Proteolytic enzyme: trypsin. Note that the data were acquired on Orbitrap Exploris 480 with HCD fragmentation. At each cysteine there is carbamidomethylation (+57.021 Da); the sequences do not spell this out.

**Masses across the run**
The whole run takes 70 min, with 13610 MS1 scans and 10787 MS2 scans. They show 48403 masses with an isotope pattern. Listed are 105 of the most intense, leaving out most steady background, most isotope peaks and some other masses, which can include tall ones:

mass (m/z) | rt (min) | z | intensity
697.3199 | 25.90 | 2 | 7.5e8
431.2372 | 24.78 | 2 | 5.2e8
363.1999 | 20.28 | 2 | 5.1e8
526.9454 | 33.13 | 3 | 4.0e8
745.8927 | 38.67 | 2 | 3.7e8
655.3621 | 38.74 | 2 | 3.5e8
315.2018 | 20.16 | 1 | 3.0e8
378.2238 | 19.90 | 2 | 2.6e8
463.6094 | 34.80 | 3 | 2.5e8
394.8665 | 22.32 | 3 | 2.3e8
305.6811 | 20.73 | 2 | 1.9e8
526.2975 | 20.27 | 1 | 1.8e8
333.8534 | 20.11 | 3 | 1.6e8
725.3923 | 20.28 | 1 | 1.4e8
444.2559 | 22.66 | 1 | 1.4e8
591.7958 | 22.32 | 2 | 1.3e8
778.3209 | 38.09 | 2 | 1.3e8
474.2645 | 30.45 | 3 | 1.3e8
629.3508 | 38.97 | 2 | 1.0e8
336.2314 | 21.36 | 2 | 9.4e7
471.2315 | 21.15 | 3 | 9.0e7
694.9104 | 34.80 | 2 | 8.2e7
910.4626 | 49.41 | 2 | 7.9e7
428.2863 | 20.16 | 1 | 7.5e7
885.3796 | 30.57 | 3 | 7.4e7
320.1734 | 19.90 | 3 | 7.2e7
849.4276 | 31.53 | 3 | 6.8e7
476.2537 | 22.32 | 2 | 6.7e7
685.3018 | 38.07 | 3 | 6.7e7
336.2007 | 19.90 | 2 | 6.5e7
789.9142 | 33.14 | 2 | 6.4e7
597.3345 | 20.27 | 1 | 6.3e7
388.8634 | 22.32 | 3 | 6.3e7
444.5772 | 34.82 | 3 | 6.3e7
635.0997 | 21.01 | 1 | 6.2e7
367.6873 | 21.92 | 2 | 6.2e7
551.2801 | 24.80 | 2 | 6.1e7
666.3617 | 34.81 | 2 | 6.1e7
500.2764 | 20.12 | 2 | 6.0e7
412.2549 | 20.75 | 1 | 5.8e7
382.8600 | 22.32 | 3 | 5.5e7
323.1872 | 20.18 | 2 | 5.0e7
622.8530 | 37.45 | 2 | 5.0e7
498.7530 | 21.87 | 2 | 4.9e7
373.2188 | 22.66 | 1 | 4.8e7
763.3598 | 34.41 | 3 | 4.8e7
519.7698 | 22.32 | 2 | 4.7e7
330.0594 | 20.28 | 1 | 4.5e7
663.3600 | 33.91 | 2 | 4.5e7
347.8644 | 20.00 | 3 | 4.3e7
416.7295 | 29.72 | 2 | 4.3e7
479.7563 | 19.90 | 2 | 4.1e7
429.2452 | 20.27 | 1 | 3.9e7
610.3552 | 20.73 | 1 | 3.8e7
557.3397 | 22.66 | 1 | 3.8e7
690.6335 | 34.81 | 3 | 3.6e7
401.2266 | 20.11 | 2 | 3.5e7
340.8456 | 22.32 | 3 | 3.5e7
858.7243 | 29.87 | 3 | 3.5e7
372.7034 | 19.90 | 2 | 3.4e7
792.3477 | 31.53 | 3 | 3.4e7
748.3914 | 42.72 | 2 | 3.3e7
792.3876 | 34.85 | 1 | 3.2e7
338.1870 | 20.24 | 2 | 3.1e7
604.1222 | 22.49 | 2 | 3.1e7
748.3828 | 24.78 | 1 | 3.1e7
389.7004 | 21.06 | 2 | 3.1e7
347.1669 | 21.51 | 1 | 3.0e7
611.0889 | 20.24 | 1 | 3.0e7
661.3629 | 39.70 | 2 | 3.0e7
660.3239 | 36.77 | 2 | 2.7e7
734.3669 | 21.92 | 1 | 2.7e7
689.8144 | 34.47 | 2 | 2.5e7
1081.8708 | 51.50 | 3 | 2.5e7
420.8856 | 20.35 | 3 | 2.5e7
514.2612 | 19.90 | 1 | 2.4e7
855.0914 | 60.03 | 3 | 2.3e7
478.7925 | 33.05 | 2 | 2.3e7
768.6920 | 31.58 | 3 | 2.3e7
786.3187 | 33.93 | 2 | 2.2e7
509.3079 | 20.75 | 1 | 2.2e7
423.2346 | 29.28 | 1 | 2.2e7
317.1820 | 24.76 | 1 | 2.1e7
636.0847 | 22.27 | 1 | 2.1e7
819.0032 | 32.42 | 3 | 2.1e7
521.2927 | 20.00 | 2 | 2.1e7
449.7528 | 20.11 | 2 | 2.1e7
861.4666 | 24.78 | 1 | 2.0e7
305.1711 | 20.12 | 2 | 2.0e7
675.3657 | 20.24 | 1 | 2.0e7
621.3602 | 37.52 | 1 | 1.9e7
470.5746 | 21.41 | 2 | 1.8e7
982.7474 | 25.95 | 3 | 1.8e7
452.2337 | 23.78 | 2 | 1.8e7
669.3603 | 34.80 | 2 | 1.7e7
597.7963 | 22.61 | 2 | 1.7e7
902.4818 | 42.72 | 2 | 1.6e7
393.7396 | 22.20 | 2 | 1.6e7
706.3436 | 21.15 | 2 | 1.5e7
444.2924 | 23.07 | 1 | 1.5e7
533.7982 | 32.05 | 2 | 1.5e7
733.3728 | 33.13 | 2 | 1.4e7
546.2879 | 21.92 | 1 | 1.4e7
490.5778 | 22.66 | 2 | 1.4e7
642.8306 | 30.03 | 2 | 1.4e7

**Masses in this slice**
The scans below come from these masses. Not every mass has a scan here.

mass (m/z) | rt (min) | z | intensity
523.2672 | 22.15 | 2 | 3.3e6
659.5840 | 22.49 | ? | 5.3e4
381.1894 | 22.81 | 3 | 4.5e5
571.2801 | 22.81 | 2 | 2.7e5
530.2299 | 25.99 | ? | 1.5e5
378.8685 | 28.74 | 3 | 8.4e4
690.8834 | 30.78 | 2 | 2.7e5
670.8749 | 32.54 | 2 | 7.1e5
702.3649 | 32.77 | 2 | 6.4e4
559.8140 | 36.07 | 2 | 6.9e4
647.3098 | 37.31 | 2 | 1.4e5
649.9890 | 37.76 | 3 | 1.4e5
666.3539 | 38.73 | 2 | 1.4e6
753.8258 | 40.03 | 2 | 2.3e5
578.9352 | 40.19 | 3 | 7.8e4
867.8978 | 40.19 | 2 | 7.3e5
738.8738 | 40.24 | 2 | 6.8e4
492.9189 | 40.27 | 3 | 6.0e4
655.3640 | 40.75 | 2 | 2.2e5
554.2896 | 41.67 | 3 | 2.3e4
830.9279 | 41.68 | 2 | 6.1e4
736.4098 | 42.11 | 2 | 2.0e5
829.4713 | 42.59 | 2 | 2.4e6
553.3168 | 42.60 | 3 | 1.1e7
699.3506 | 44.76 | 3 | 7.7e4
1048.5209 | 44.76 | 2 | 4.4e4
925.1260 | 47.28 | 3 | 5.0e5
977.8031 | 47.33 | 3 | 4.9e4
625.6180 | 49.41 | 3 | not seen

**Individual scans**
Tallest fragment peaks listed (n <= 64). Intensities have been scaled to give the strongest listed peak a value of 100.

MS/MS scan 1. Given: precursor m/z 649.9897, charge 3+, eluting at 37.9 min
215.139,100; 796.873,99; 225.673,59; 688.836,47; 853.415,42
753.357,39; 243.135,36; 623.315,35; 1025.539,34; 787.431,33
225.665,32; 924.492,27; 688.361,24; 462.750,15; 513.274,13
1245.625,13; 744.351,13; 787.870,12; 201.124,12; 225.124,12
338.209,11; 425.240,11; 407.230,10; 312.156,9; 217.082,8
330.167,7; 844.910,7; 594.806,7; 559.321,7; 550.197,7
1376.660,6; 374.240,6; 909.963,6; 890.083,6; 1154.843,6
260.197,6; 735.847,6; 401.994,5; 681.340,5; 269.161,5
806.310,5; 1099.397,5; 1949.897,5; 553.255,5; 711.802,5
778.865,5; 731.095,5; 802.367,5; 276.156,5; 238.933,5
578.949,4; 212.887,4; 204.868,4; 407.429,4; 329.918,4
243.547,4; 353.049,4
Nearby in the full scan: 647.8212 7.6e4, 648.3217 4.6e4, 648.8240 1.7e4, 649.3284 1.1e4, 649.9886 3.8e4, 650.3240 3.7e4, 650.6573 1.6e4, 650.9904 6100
Fragment matches: 201.124 (internal-LS); 215.139 (a2); 217.082 (internal-SE); 225.124 (b2-H2O); 243.135 (b2); 260.197 (y2); 312.156 (internal-LSE-H2O); 330.167 (internal-LSE); 338.209 (b3-H2O); 374.240 (y4); 425.240 (b4-H2O); 462.750 (y9(2+)); 513.274 (y10(2+)); 559.321 (y6); 594.806 (y11(2+)); 623.315 (y12(2+)); 688.361 (y7); 688.836 (y13(2+)); 744.351 (y14-H2O(2+)); 753.357 (y14(2+)); 787.431 (y8); 787.870 (b14(2+)); 796.873 (y15(2+)); 844.910 (y16-NH3(2+)); 853.415 (y16(2+)); 909.963 (y17(2+)); 924.492 (y9); 1025.539 (y10); 1245.625 (y12); 1376.660 (y13)
Possible sequences: {"EILSEMGYTHVENAGGLK": "confident"}

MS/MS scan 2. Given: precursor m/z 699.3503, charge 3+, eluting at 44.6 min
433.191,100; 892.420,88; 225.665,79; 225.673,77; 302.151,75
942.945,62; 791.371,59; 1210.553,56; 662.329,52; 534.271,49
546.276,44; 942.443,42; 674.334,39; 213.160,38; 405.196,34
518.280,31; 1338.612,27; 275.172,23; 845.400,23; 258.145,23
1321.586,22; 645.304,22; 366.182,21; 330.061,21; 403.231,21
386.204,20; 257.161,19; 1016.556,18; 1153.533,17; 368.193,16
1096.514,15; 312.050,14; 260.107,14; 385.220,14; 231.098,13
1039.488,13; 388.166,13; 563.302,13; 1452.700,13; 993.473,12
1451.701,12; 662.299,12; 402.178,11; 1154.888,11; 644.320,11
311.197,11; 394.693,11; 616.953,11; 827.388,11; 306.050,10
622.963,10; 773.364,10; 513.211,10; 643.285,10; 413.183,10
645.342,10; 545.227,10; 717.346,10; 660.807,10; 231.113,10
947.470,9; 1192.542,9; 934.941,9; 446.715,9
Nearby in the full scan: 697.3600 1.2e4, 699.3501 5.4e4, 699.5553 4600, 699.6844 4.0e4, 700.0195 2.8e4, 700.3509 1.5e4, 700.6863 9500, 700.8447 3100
Fragment matches: 213.160 (b2); 231.098 (internal-TE); 257.161 (y2-H2O); 258.145 (y2-NH3); 260.107 (internal-QM); 275.172 (y2); 302.151 (internal-PGF); 385.220 (y3-H2O); 386.204 (y3-NH3); 388.166 (internal-QMQ); 403.231 (y3); 433.191 (internal-PGFM); 446.715 (y7(2+)); 534.271 (y4); 546.276 (internal-PGFMI); 645.304 (y5-NH3); 645.342 (b6); 660.807 (y12-H2O(2+)); 662.329 (y5); 674.334 (internal-PGFMIQ); 717.346 (y13-H2O(2+)); 773.364 (y6-H2O); 791.371 (y6); 892.420 (y7); 942.443 (y17(2+)); 942.945 (y17(2+) 13C); 1039.488 (y8); 1096.514 (y9); 1153.533 (y10); 1192.542 (y11-H2O); 1210.553 (y11); 1321.586 (y12-NH3); 1338.612 (y12); 1451.701 (y13); 1452.700 (y13 13C)
Possible sequences: {"VIPGFMIQGGGFTEQMQQK": "confident"}

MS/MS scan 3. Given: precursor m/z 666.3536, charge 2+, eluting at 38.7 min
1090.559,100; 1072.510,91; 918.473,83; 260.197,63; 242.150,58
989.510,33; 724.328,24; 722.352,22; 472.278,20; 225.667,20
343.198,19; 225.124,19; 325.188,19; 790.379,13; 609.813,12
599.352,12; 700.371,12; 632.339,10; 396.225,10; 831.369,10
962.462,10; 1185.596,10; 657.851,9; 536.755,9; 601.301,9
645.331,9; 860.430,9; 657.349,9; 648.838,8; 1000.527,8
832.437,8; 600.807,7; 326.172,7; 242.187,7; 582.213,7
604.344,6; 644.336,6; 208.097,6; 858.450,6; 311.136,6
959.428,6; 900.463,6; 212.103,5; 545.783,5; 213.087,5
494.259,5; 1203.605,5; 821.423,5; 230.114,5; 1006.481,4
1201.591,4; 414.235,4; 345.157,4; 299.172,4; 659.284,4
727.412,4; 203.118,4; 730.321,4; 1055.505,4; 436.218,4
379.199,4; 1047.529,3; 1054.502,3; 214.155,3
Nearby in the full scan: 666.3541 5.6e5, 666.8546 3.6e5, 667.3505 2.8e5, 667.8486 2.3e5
Fragment matches: none made
Possible sequences: unknown

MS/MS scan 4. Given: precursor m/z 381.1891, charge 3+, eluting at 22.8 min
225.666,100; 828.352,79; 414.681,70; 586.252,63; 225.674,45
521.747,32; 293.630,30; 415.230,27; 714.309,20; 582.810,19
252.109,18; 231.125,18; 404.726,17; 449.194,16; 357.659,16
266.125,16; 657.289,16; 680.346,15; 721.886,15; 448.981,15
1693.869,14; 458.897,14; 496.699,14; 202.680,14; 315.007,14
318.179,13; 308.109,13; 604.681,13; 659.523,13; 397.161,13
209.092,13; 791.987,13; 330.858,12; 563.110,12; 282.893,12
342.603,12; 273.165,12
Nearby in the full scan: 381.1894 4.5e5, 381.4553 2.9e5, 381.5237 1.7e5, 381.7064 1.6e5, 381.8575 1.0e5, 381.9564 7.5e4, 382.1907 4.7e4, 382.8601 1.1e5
Fragment matches: 266.125 (internal-GAH); 293.630 (y4(2+)); 357.659 (y6(2+)); 414.681 (y7(2+)); 449.194 (y3); 521.747 (y9(2+)); 586.252 (y4); 657.289 (y5); 714.309 (y6); 828.352 (y7)
Possible sequences: {"VTINGAHNCR": "confident"}

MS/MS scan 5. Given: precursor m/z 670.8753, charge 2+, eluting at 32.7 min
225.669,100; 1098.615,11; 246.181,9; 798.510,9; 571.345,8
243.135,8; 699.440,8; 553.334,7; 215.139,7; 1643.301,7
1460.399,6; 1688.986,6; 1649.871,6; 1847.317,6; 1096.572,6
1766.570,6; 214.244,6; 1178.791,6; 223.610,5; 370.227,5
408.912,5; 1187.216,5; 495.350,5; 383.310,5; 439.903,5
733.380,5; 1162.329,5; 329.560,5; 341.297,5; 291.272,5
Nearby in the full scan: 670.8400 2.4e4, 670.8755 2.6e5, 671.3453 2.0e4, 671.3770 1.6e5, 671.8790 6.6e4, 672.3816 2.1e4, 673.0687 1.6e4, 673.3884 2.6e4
Fragment matches: 215.139 (a2); 243.135 (b2); 246.181 (y2); 553.334 (y5-H2O); 571.345 (y5); 699.440 (y6); 798.510 (y7); 1098.615 (y10)
Possible sequences: {"LENGEVKPLDVK": "probable"}

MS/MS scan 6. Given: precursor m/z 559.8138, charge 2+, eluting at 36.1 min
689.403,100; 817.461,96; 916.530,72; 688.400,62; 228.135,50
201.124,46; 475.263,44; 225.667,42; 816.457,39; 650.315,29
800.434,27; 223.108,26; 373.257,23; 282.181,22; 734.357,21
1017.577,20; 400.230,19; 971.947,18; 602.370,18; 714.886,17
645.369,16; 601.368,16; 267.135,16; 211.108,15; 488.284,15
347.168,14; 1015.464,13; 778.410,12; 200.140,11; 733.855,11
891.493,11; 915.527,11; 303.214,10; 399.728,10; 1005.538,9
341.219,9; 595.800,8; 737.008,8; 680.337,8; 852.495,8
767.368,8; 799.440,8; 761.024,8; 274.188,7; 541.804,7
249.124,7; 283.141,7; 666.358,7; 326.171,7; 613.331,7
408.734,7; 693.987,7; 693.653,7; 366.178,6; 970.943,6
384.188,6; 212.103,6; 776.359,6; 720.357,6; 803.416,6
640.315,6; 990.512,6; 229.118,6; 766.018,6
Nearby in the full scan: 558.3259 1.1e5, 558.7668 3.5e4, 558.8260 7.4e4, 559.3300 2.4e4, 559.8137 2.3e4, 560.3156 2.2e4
Fragment matches: 200.140 (a2); 211.108 (b2-NH3); 228.135 (b2); 249.124 (y2-H2O); 267.135 (y2); 341.219 (b3); 650.315 (y6); 778.410 (y7); 852.495 (b8); 891.493 (y8); 1005.538 (y9)
Possible sequences: {"LNIKPGQTTF": "confident"}

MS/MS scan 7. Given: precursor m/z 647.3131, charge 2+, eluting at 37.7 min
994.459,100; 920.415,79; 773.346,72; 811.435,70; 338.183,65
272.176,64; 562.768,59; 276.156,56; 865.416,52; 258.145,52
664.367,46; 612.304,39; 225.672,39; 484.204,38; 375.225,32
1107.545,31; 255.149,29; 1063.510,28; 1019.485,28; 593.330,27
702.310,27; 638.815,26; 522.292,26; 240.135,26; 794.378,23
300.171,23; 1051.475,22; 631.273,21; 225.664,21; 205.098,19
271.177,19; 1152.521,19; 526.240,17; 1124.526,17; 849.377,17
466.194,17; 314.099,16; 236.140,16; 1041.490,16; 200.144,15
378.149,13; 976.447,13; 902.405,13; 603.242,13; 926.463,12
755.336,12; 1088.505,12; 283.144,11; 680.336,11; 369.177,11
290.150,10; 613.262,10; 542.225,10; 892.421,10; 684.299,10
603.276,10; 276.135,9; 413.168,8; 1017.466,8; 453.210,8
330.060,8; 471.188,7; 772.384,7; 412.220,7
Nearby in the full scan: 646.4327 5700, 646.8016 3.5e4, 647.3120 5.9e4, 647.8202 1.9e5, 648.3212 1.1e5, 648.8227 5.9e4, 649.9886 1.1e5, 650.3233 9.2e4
Fragment matches: 272.176 (a2); 300.171 (b2); 338.183 (y2); 453.210 (y3); 680.336 (y5); 794.378 (y6); 865.416 (y7); 976.447 (y8-H2O); 994.459 (y8); 1107.545 (y9)
Possible sequences: {"WLEANNIDYR": "confident"}

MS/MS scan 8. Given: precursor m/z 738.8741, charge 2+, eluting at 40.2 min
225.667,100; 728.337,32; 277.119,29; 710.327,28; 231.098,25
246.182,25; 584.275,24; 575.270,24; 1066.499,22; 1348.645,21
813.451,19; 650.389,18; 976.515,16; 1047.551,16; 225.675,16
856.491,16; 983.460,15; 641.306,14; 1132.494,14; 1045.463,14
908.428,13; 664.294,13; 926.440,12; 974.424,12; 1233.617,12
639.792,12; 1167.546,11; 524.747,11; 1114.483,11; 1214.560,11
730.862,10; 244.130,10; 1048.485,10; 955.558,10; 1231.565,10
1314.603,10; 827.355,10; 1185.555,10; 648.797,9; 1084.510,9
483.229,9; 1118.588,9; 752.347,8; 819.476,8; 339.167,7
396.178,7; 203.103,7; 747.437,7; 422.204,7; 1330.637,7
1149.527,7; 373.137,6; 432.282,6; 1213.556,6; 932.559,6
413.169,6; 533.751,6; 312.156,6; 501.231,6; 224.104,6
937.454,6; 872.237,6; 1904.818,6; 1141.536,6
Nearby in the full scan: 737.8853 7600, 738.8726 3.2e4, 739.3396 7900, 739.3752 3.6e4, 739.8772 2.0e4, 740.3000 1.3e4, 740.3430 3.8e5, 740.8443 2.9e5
Fragment matches: 244.130 (b2); 246.182 (y2); 373.137 (internal-DDAA); 413.169 (b4-NH3); 432.282 (y4); 501.231 (b5); 650.389 (y6); 664.294 (b6); 813.451 (y7); 827.355 (b7); 974.424 (b8); 976.515 (y8); 1045.463 (b9); 1047.551 (y9); 1114.483 (b10-H2O); 1118.588 (y10); 1132.494 (b10); 1213.556 (b11-H2O); 1231.565 (b11); 1233.617 (y11); 1330.637 (b12); 1348.645 (y12)
Possible sequences: {"KDDAAYYFASVVK": "confident"}

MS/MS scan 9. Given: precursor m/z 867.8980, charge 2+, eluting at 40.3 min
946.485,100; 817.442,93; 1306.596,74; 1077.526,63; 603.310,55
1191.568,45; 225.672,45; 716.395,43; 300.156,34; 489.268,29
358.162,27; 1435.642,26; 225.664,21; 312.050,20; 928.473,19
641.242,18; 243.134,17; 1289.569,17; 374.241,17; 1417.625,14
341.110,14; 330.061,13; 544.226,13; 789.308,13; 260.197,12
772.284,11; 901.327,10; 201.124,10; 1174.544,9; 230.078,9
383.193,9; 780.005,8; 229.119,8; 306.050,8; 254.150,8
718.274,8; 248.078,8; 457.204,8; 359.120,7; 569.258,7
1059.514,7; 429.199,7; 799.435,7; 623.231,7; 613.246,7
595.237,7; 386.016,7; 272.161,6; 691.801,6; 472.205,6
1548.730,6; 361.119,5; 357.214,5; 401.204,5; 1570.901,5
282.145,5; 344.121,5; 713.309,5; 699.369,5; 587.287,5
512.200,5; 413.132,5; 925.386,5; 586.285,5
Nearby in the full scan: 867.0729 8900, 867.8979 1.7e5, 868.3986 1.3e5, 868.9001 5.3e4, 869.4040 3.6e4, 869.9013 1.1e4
Fragment matches: 201.124 (internal-DL-CO); 229.119 (internal-DL); 230.078 (internal-DN); 243.134 (internal-LE); 260.197 (y2); 272.161 (a3); 282.145 (b3-H2O); 300.156 (b3); 341.110 (internal-EDN-H2O); 344.121 (internal-NDN); 357.214 (y3-NH3); 358.162 (internal-DLE); 359.120 (internal-EDN); 361.119 (internal-DNM); 374.241 (y3); 401.204 (a4); 429.199 (b4); 457.204 (internal-LNDN); 472.205 (internal-LEDN); 489.268 (y4); 544.226 (b5); 586.285 (y5-NH3); 587.287 (y10-H2O(2+)); 603.310 (y5); 641.242 (b6-NH3); 699.369 (y6-NH3); 716.395 (y6); 772.284 (b7-NH3); 789.308 (b7); 799.435 (y7-H2O); 817.442 (y7); 901.327 (b8-NH3); 928.473 (y8-H2O); 946.485 (y8); 1059.514 (y9-H2O); 1077.526 (y9); 1174.544 (y10-NH3); 1191.568 (y10); 1289.569 (y11-NH3); 1306.596 (y11); 1417.625 (y12-H2O); 1435.642 (y12); 1548.730 (y13)
Possible sequences: {"ADLEDNMETLNDNLK": "confident"}

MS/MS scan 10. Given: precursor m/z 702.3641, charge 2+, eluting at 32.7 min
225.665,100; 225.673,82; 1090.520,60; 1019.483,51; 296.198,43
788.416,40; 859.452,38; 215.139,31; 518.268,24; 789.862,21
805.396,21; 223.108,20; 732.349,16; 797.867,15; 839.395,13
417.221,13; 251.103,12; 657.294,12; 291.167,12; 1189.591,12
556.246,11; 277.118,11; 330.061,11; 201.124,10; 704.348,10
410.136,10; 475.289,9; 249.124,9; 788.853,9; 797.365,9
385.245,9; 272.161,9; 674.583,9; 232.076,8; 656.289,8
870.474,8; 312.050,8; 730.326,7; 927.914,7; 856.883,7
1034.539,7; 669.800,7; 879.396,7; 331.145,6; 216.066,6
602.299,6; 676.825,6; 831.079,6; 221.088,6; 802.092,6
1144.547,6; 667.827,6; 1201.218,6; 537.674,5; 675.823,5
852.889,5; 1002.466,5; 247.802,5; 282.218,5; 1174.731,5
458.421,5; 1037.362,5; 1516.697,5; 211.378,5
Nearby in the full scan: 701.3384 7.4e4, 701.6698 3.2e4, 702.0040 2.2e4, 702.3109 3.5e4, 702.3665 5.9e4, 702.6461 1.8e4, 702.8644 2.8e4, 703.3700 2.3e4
Fragment matches: 215.139 (b2); 272.161 (internal-TVA); 291.167 (y3); 296.198 (b3-H2O); 331.145 (internal-VAC); 385.245 (b4); 475.289 (y5); 788.416 (y8); 859.452 (y9); 1002.466 (y10-NH3); 1019.483 (y10); 1090.520 (y11); 1189.591 (y12)
Possible sequences: {"LTVACASPELASGK": "confident"}

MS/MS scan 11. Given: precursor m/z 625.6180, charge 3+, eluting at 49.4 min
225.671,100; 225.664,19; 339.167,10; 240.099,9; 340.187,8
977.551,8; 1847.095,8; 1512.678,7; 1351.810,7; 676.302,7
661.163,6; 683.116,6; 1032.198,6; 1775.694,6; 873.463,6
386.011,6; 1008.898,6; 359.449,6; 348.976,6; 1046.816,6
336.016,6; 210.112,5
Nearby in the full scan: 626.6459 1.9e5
Fragment matches: none made
Possible sequences: not identified

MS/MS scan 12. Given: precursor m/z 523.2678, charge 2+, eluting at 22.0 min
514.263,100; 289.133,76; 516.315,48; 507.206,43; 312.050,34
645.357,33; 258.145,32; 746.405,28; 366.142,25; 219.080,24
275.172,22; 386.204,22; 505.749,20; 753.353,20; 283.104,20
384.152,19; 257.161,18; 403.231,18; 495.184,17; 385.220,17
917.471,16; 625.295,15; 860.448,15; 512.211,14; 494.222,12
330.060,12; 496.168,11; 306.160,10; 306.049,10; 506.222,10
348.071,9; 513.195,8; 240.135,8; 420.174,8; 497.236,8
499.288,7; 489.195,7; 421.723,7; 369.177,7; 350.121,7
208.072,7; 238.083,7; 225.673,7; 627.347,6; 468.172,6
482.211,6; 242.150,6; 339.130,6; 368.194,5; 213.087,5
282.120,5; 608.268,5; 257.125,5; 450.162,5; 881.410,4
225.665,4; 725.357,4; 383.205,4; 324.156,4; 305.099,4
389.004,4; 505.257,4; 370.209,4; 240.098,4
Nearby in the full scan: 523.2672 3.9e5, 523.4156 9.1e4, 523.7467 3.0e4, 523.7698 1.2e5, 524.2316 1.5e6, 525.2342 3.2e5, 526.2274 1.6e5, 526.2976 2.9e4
Fragment matches: 242.150 (internal-LQ); 257.125 (internal-QQ); 257.161 (y2-H2O); 258.145 (y2-NH3); 275.172 (y2); 282.120 (b3-H2O); 283.104 (b3-NH3); 370.209 (internal-LQQ); 384.152 (b4-NH3); 385.220 (y3-H2O); 386.204 (y3-NH3); 403.231 (y3); 421.723 (y7-H2O(2+)); 499.288 (y4-NH3); 512.211 (b5-H2O); 513.195 (b5-NH3); 514.263 (precursor-H2O(2+)); 516.315 (y4); 625.295 (b6-H2O); 627.347 (y5-H2O); 645.357 (y5); 746.405 (y6); 753.353 (b7-H2O); 860.448 (y7); 881.410 (b8-H2O); 917.471 (y8)
Possible sequences: {"QGNTELQQK": "confident"}

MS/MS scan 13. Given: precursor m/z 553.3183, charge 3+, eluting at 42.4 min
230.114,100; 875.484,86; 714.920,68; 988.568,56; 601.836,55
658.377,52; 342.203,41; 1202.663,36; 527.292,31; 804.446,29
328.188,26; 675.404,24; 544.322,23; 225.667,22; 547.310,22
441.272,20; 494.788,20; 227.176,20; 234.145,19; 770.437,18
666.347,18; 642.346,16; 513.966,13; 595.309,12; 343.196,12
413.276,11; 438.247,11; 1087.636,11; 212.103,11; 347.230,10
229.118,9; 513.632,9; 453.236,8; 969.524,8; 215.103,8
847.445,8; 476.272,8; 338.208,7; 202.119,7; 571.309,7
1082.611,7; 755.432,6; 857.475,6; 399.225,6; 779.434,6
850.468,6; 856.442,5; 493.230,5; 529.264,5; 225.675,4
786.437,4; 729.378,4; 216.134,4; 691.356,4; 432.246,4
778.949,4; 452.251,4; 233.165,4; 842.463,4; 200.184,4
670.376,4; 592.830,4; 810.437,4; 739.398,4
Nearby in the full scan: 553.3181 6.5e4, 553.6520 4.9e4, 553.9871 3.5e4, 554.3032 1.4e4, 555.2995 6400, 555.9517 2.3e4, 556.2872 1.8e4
Fragment matches: 202.119 (a2); 212.103 (b2-H2O); 215.103 (internal-DV); 216.134 (y2-H2O); 227.176 (internal-LI); 229.118 (internal-ID); 230.114 (b2); 234.145 (y2); 328.188 (internal-IDV); 338.208 (y6(2+)); 342.203 (internal-LID); 343.196 (b3); 347.230 (y3); 399.225 (internal-DVIA); 438.247 (y8(2+)); 441.272 (internal-LIDV); 476.272 (y4); 494.788 (y9(2+)); 544.322 (y10(2+)); 547.310 (y5); 571.309 (b5); 592.830 (y11-H2O(2+)); 601.836 (y11(2+)); 658.377 (y12(2+)); 670.376 (b6); 675.404 (y6); 714.920 (y13(2+)); 770.437 (y14-NH3(2+)); 778.949 (y14(2+)); 786.437 (y7-H2O); 804.446 (y7); 857.475 (y8-H2O); 875.484 (y8); 988.568 (y9); 1087.636 (y10); 1202.663 (y11)
Possible sequences: {"TQLIDVIAEKAELSK": "confident"}

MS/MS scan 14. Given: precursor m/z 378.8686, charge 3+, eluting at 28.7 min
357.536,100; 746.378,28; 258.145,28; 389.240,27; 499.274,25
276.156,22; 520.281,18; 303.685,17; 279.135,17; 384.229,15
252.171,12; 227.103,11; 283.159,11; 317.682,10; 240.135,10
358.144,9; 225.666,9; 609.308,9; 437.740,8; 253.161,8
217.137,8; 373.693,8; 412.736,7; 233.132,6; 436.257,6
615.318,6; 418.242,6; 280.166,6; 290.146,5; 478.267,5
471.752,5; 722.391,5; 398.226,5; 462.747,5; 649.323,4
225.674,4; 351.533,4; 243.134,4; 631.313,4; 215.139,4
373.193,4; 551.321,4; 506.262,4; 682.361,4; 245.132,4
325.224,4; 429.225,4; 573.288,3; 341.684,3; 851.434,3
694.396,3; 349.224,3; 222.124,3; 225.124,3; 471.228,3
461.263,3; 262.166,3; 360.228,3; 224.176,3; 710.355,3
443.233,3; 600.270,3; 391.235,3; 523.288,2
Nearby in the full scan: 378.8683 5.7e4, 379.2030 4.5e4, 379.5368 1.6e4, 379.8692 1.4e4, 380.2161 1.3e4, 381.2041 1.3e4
Fragment matches: 233.132 (a2); 258.145 (y2-H2O); 276.156 (y2); 325.224 (b3-CH4SO); 357.536 (precursor-CH4SO(3+)); 358.144 (internal-PEM); 373.193 (precursor-NH3(3+)); 373.693 (y6(2+)); 389.240 (y3); 429.225 (y7-NH3(2+)); 437.740 (y7(2+)); 471.228 (internal-PEMI); 520.281 (y4); 551.321 (b5-CH4SO); 600.270 (internal-PEMIE); 615.318 (b5); 631.313 (y5-H2O); 649.323 (y5); 682.361 (b6-CH4SO); 746.378 (y6)
Possible sequences: {"M[+15.9949]LKPEMIEK": "confident"}

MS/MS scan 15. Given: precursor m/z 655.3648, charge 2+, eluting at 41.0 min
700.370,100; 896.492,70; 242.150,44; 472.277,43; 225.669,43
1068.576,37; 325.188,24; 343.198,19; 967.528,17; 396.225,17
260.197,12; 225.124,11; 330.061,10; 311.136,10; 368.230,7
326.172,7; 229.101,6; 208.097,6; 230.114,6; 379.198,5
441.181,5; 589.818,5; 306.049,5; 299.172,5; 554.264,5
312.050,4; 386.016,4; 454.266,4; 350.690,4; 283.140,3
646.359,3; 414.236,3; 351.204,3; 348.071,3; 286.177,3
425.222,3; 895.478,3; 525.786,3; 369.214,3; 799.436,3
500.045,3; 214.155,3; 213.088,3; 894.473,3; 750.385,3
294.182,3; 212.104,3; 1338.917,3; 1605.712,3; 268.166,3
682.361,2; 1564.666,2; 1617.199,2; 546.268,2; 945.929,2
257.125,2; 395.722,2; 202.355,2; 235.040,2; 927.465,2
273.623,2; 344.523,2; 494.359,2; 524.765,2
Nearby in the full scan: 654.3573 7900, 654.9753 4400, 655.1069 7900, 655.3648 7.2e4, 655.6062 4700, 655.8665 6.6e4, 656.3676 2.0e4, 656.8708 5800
Fragment matches: 212.104 (internal-QT-H2O); 213.088 (internal-PD); 214.155 (a2); 225.124 (b2-NH3); 229.101 (internal-PM); 230.114 (internal-QT); 242.150 (b2); 260.197 (y2); 268.166 (internal-APV); 294.182 (internal-PVP); 325.188 (b3-H2O); 326.172 (b3-NH3); 343.198 (b3); 350.690 (y6(2+)); 369.214 (internal-TAPV); 396.225 (b4-H2O); 414.236 (b4); 425.222 (internal-PVPM); 441.181 (internal-PMPD); 454.266 (y4-H2O); 472.277 (y4); 525.786 (y10-H2O(2+)); 554.264 (internal-PMPDL); 589.818 (y11-H2O(2+)); 646.359 (precursor-H2O(2+)); 682.361 (y6-H2O); 700.370 (y6); 799.436 (y7); 896.492 (y8); 967.528 (y9); 1068.576 (y10)
Possible sequences: {"LQTAPVPMPDLK": "confident"}

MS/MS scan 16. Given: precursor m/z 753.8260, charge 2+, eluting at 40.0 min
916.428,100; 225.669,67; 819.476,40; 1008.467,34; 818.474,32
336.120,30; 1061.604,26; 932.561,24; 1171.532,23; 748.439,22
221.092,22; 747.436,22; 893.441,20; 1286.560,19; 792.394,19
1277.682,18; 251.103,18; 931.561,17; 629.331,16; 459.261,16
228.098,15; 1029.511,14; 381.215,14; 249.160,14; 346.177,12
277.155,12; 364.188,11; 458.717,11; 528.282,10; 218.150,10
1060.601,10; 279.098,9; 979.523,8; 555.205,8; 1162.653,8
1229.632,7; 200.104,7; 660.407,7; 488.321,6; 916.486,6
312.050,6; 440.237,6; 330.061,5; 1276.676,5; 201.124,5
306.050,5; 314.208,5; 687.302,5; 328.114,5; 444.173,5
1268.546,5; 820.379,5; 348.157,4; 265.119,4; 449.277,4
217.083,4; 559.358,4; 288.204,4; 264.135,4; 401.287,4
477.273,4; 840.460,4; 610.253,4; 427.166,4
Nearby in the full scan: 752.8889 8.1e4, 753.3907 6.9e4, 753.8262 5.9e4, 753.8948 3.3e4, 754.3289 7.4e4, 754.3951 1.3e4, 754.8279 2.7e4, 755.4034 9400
Fragment matches: 201.124 (y2-NH3); 218.150 (y2); 221.092 (b2); 336.120 (b3); 364.188 (y3-NH3); 381.215 (y3); 528.282 (y4); 629.331 (y5); 792.394 (y6); 893.441 (y7); 1008.467 (y8); 1171.532 (y9); 1268.546 (y10-H2O); 1286.560 (y10)
Possible sequences: {"GYDYDTYTFYAK": "confident"}

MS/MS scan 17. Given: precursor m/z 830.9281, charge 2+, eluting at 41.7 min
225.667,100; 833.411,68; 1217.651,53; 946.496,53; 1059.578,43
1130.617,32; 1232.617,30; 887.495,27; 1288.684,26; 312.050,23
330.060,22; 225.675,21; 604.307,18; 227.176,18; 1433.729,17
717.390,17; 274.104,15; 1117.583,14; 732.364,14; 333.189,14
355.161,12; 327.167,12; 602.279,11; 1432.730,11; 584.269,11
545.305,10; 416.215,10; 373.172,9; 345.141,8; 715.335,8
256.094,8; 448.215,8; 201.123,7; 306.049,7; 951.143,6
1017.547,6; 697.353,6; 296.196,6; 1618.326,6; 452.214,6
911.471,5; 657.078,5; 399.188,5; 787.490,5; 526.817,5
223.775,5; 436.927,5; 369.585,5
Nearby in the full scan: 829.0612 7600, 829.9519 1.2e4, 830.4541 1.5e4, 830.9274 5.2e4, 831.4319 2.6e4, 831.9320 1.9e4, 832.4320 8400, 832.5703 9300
Fragment matches: 227.176 (internal-LI); 256.094 (b3-H2O); 274.104 (b3); 333.189 (y3); 355.161 (b4-H2O); 373.172 (b4); 448.215 (y4); 584.269 (b7-H2O); 602.279 (b7); 604.307 (y6); 697.353 (b8-H2O); 715.335 (y7-NH3); 732.364 (y7); 833.411 (y8); 946.496 (y9); 1059.578 (y10); 1130.617 (y11); 1217.651 (y12); 1288.684 (y13)
Possible sequences: {"ADSVASALITQGVDASR": "confident"}

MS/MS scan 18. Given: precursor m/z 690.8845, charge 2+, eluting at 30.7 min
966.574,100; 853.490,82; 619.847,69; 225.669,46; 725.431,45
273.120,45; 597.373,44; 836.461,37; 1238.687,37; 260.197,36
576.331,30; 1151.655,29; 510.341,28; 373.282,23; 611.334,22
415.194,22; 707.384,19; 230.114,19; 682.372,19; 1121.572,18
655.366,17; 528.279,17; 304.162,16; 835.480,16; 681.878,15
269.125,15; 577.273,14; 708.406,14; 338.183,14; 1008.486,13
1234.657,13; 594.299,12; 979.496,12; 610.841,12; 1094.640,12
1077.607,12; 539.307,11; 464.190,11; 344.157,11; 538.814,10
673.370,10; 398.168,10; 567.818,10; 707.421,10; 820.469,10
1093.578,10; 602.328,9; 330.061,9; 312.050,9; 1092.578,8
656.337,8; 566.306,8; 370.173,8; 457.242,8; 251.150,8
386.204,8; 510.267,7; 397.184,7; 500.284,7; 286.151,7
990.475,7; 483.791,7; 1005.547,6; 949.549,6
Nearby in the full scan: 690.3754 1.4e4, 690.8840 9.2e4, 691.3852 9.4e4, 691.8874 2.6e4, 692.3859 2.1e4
Fragment matches: 230.114 (b3); 251.150 (internal-HL); 260.197 (y2); 269.125 (b4-H2O); 273.120 (internal-SGQ); 338.183 (internal-SHL); 344.157 (internal-QQS); 373.282 (y3); 386.204 (internal-SGQL); 397.184 (b5-H2O); 398.168 (b5-NH3); 415.194 (b5); 457.242 (internal-LQQS); 483.791 (y8(2+)); 500.284 (a6); 510.267 (b6-H2O); 510.341 (y4); 528.279 (b6); 538.814 (y9-H2O(2+)); 539.307 (y9-NH3(2+)); 567.818 (y10-NH3(2+)); 576.331 (y10(2+)); 597.373 (y5); 610.841 (y11-H2O(2+)); 611.334 (y11-NH3(2+)); 619.847 (y11(2+)); 655.366 (y12(2+)); 656.337 (b7); 681.878 (precursor-H2O(2+)); 682.372 (precursor-NH3(2+)); 707.421 (y6-H2O); 708.406 (y6-NH3); 725.431 (y6); 835.480 (y7-H2O); 836.461 (y7-NH3); 853.490 (y7); 949.549 (y8-NH3); 966.574 (y8); 990.475 (b10-H2O); 1008.486 (b10); 1077.607 (y9-NH3); 1093.578 (a11); 1094.640 (y9); 1121.572 (b11); 1151.655 (y10); 1234.657 (b12); 1238.687 (y11)
Possible sequences: {"AASGQLQQSHLLK": "confident"}

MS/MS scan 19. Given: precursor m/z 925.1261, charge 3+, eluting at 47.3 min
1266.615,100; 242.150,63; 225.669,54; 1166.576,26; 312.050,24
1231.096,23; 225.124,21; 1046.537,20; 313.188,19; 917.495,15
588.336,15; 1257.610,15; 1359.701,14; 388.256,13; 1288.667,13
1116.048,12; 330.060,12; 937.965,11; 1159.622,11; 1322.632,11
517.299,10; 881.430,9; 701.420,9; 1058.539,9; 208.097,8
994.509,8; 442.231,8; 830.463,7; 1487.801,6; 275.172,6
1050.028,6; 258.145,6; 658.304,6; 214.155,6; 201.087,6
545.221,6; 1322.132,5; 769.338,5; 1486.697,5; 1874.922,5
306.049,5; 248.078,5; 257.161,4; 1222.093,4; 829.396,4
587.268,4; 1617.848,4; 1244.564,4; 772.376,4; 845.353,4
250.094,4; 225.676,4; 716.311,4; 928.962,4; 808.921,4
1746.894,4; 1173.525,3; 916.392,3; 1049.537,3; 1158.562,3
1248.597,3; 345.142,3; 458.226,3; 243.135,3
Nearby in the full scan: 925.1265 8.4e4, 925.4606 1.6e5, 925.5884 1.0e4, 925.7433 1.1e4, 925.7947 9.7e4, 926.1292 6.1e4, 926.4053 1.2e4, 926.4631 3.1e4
Fragment matches: 201.087 (internal-AE); 214.155 (a2); 225.124 (b2-NH3); 242.150 (b2); 243.135 (internal-LE); 257.161 (y2-H2O); 258.145 (y2-NH3); 275.172 (y2); 313.188 (b3); 345.142 (internal-TDQ); 388.256 (y3); 442.231 (b4); 458.226 (internal-TDQL); 517.299 (y4); 588.336 (y5); 658.304 (b6); 701.420 (y6); 769.338 (b7-NH3); 808.921 (y14(2+)); 830.463 (y7); 881.430 (b8-H2O); 917.495 (y8); 928.962 (y16-H2O(2+)); 937.965 (y16(2+)); 994.509 (y17(2+)); 1046.537 (y9); 1049.537 (y18-H2O(2+)); 1050.028 (y18-NH3(2+)); 1058.539 (y18(2+)); 1116.048 (y19(2+)); 1159.622 (y10); 1166.576 (y20(2+)); 1222.093 (y21-H2O(2+)); 1231.096 (y21(2+)); 1257.610 (y22-H2O(2+)); 1266.615 (y22(2+)); 1288.667 (y11); 1322.132 (y23-NH3(2+)); 1322.632 (y23-NH3(2+) 13C); 1359.701 (y12); 1487.801 (y13); 1874.922 (y16)
Possible sequences: {"LQAETDQLEEEKAELESEIAELQK": "confident"}

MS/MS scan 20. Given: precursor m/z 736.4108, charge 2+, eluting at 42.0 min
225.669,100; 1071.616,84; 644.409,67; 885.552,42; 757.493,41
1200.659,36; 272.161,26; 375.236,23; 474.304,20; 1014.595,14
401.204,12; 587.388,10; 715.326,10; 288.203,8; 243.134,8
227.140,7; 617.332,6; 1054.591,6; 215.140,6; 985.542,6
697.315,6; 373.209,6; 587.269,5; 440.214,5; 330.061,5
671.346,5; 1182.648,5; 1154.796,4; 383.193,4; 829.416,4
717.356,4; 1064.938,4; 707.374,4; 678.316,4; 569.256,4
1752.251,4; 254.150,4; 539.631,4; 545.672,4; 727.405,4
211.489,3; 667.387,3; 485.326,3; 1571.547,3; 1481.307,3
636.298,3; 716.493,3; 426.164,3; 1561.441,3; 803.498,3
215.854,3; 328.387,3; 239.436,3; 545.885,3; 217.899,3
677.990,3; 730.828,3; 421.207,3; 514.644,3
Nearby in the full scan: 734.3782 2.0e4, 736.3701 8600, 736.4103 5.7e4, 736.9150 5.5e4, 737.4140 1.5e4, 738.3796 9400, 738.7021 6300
Fragment matches: 215.140 (internal-LE-CO); 243.134 (internal-LE); 254.150 (b3-H2O); 272.161 (b3); 288.203 (y2); 373.209 (a4); 375.236 (y3); 383.193 (b4-H2O); 401.204 (b4); 440.214 (b5-H2O); 474.304 (y4); 569.256 (b6-H2O); 587.269 (b6); 587.388 (y5); 644.409 (y6); 697.315 (b7-H2O); 715.326 (b7); 727.405 (precursor-H2O(2+)); 757.493 (y7); 885.552 (y8); 1014.595 (y9); 1054.591 (y10-NH3); 1071.616 (y10); 1182.648 (y11-H2O); 1200.659 (y11)
Possible sequences: {"TGLEGEQLGIVSLR": "confident"}

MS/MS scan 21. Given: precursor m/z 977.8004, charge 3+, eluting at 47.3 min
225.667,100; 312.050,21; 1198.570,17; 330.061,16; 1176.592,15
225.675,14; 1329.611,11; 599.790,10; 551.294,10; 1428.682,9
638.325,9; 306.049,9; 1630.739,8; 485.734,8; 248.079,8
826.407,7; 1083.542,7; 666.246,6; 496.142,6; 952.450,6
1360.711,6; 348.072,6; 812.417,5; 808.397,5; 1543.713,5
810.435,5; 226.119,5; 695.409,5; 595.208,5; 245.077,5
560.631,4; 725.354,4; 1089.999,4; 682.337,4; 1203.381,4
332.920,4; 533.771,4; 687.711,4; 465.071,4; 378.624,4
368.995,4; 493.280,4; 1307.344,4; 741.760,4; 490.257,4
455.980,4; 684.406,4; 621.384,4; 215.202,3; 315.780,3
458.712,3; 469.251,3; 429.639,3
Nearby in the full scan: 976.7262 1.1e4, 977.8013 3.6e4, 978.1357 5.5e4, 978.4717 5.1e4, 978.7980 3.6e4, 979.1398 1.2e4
Fragment matches: 485.734 (b10(2+)); 551.294 (b5); 599.790 (b12(2+)); 638.325 (b6); 725.354 (b7); 808.397 (b8-H2O); 826.407 (b8); 952.450 (b10-H2O); 1083.542 (b11); 1198.570 (b12); 1329.611 (b13); 1428.682 (b14); 1543.713 (b15); 1630.739 (b16)
Possible sequences: {"HLSNVSSTGSIDMVDSPQLATLADEVSAS": "probable"}

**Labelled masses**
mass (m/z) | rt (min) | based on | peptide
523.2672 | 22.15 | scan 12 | QGNTELQQK
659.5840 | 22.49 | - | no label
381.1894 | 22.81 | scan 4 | VTINGAHNCR
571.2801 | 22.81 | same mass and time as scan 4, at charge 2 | VTINGAHNCR
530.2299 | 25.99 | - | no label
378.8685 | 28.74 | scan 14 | M[+15.9949]LKPEMIEK
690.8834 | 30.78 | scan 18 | AASGQLQQSHLLK
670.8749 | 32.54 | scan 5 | LENGEVKPLDVK
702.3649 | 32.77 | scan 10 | LTVACASPELASGK
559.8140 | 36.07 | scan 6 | LNIKPGQTTF
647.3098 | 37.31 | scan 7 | WLEANNIDYR
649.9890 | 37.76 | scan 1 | EILSEMGYTHVENAGGLK
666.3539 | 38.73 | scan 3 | no label
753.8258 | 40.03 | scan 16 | GYDYDTYTFYAK
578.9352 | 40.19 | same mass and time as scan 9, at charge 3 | ADLEDNMETLNDNLK
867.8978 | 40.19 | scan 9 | ADLEDNMETLNDNLK
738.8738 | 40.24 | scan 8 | KDDAAYYFASVVK
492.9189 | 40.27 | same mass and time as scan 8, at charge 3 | KDDAAYYFASVVK
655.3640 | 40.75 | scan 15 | LQTAPVPMPDLK
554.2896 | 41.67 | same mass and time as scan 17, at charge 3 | ADSVASALITQGVDASR
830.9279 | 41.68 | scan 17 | ADSVASALITQGVDASR
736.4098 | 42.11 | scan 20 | TGLEGEQLGIVSLR
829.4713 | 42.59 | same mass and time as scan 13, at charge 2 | TQLIDVIAEKAELSK
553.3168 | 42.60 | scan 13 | TQLIDVIAEKAELSK
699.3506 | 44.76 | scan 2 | VIPGFMIQGGGFTEQMQQK
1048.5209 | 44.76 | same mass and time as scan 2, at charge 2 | VIPGFMIQGGGFTEQMQQK
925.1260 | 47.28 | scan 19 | LQAETDQLEEEKAELESEIAELQK
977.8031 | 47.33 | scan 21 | HLSNVSSTGSIDMVDSPQLATLADEVSAS
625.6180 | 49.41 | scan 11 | no label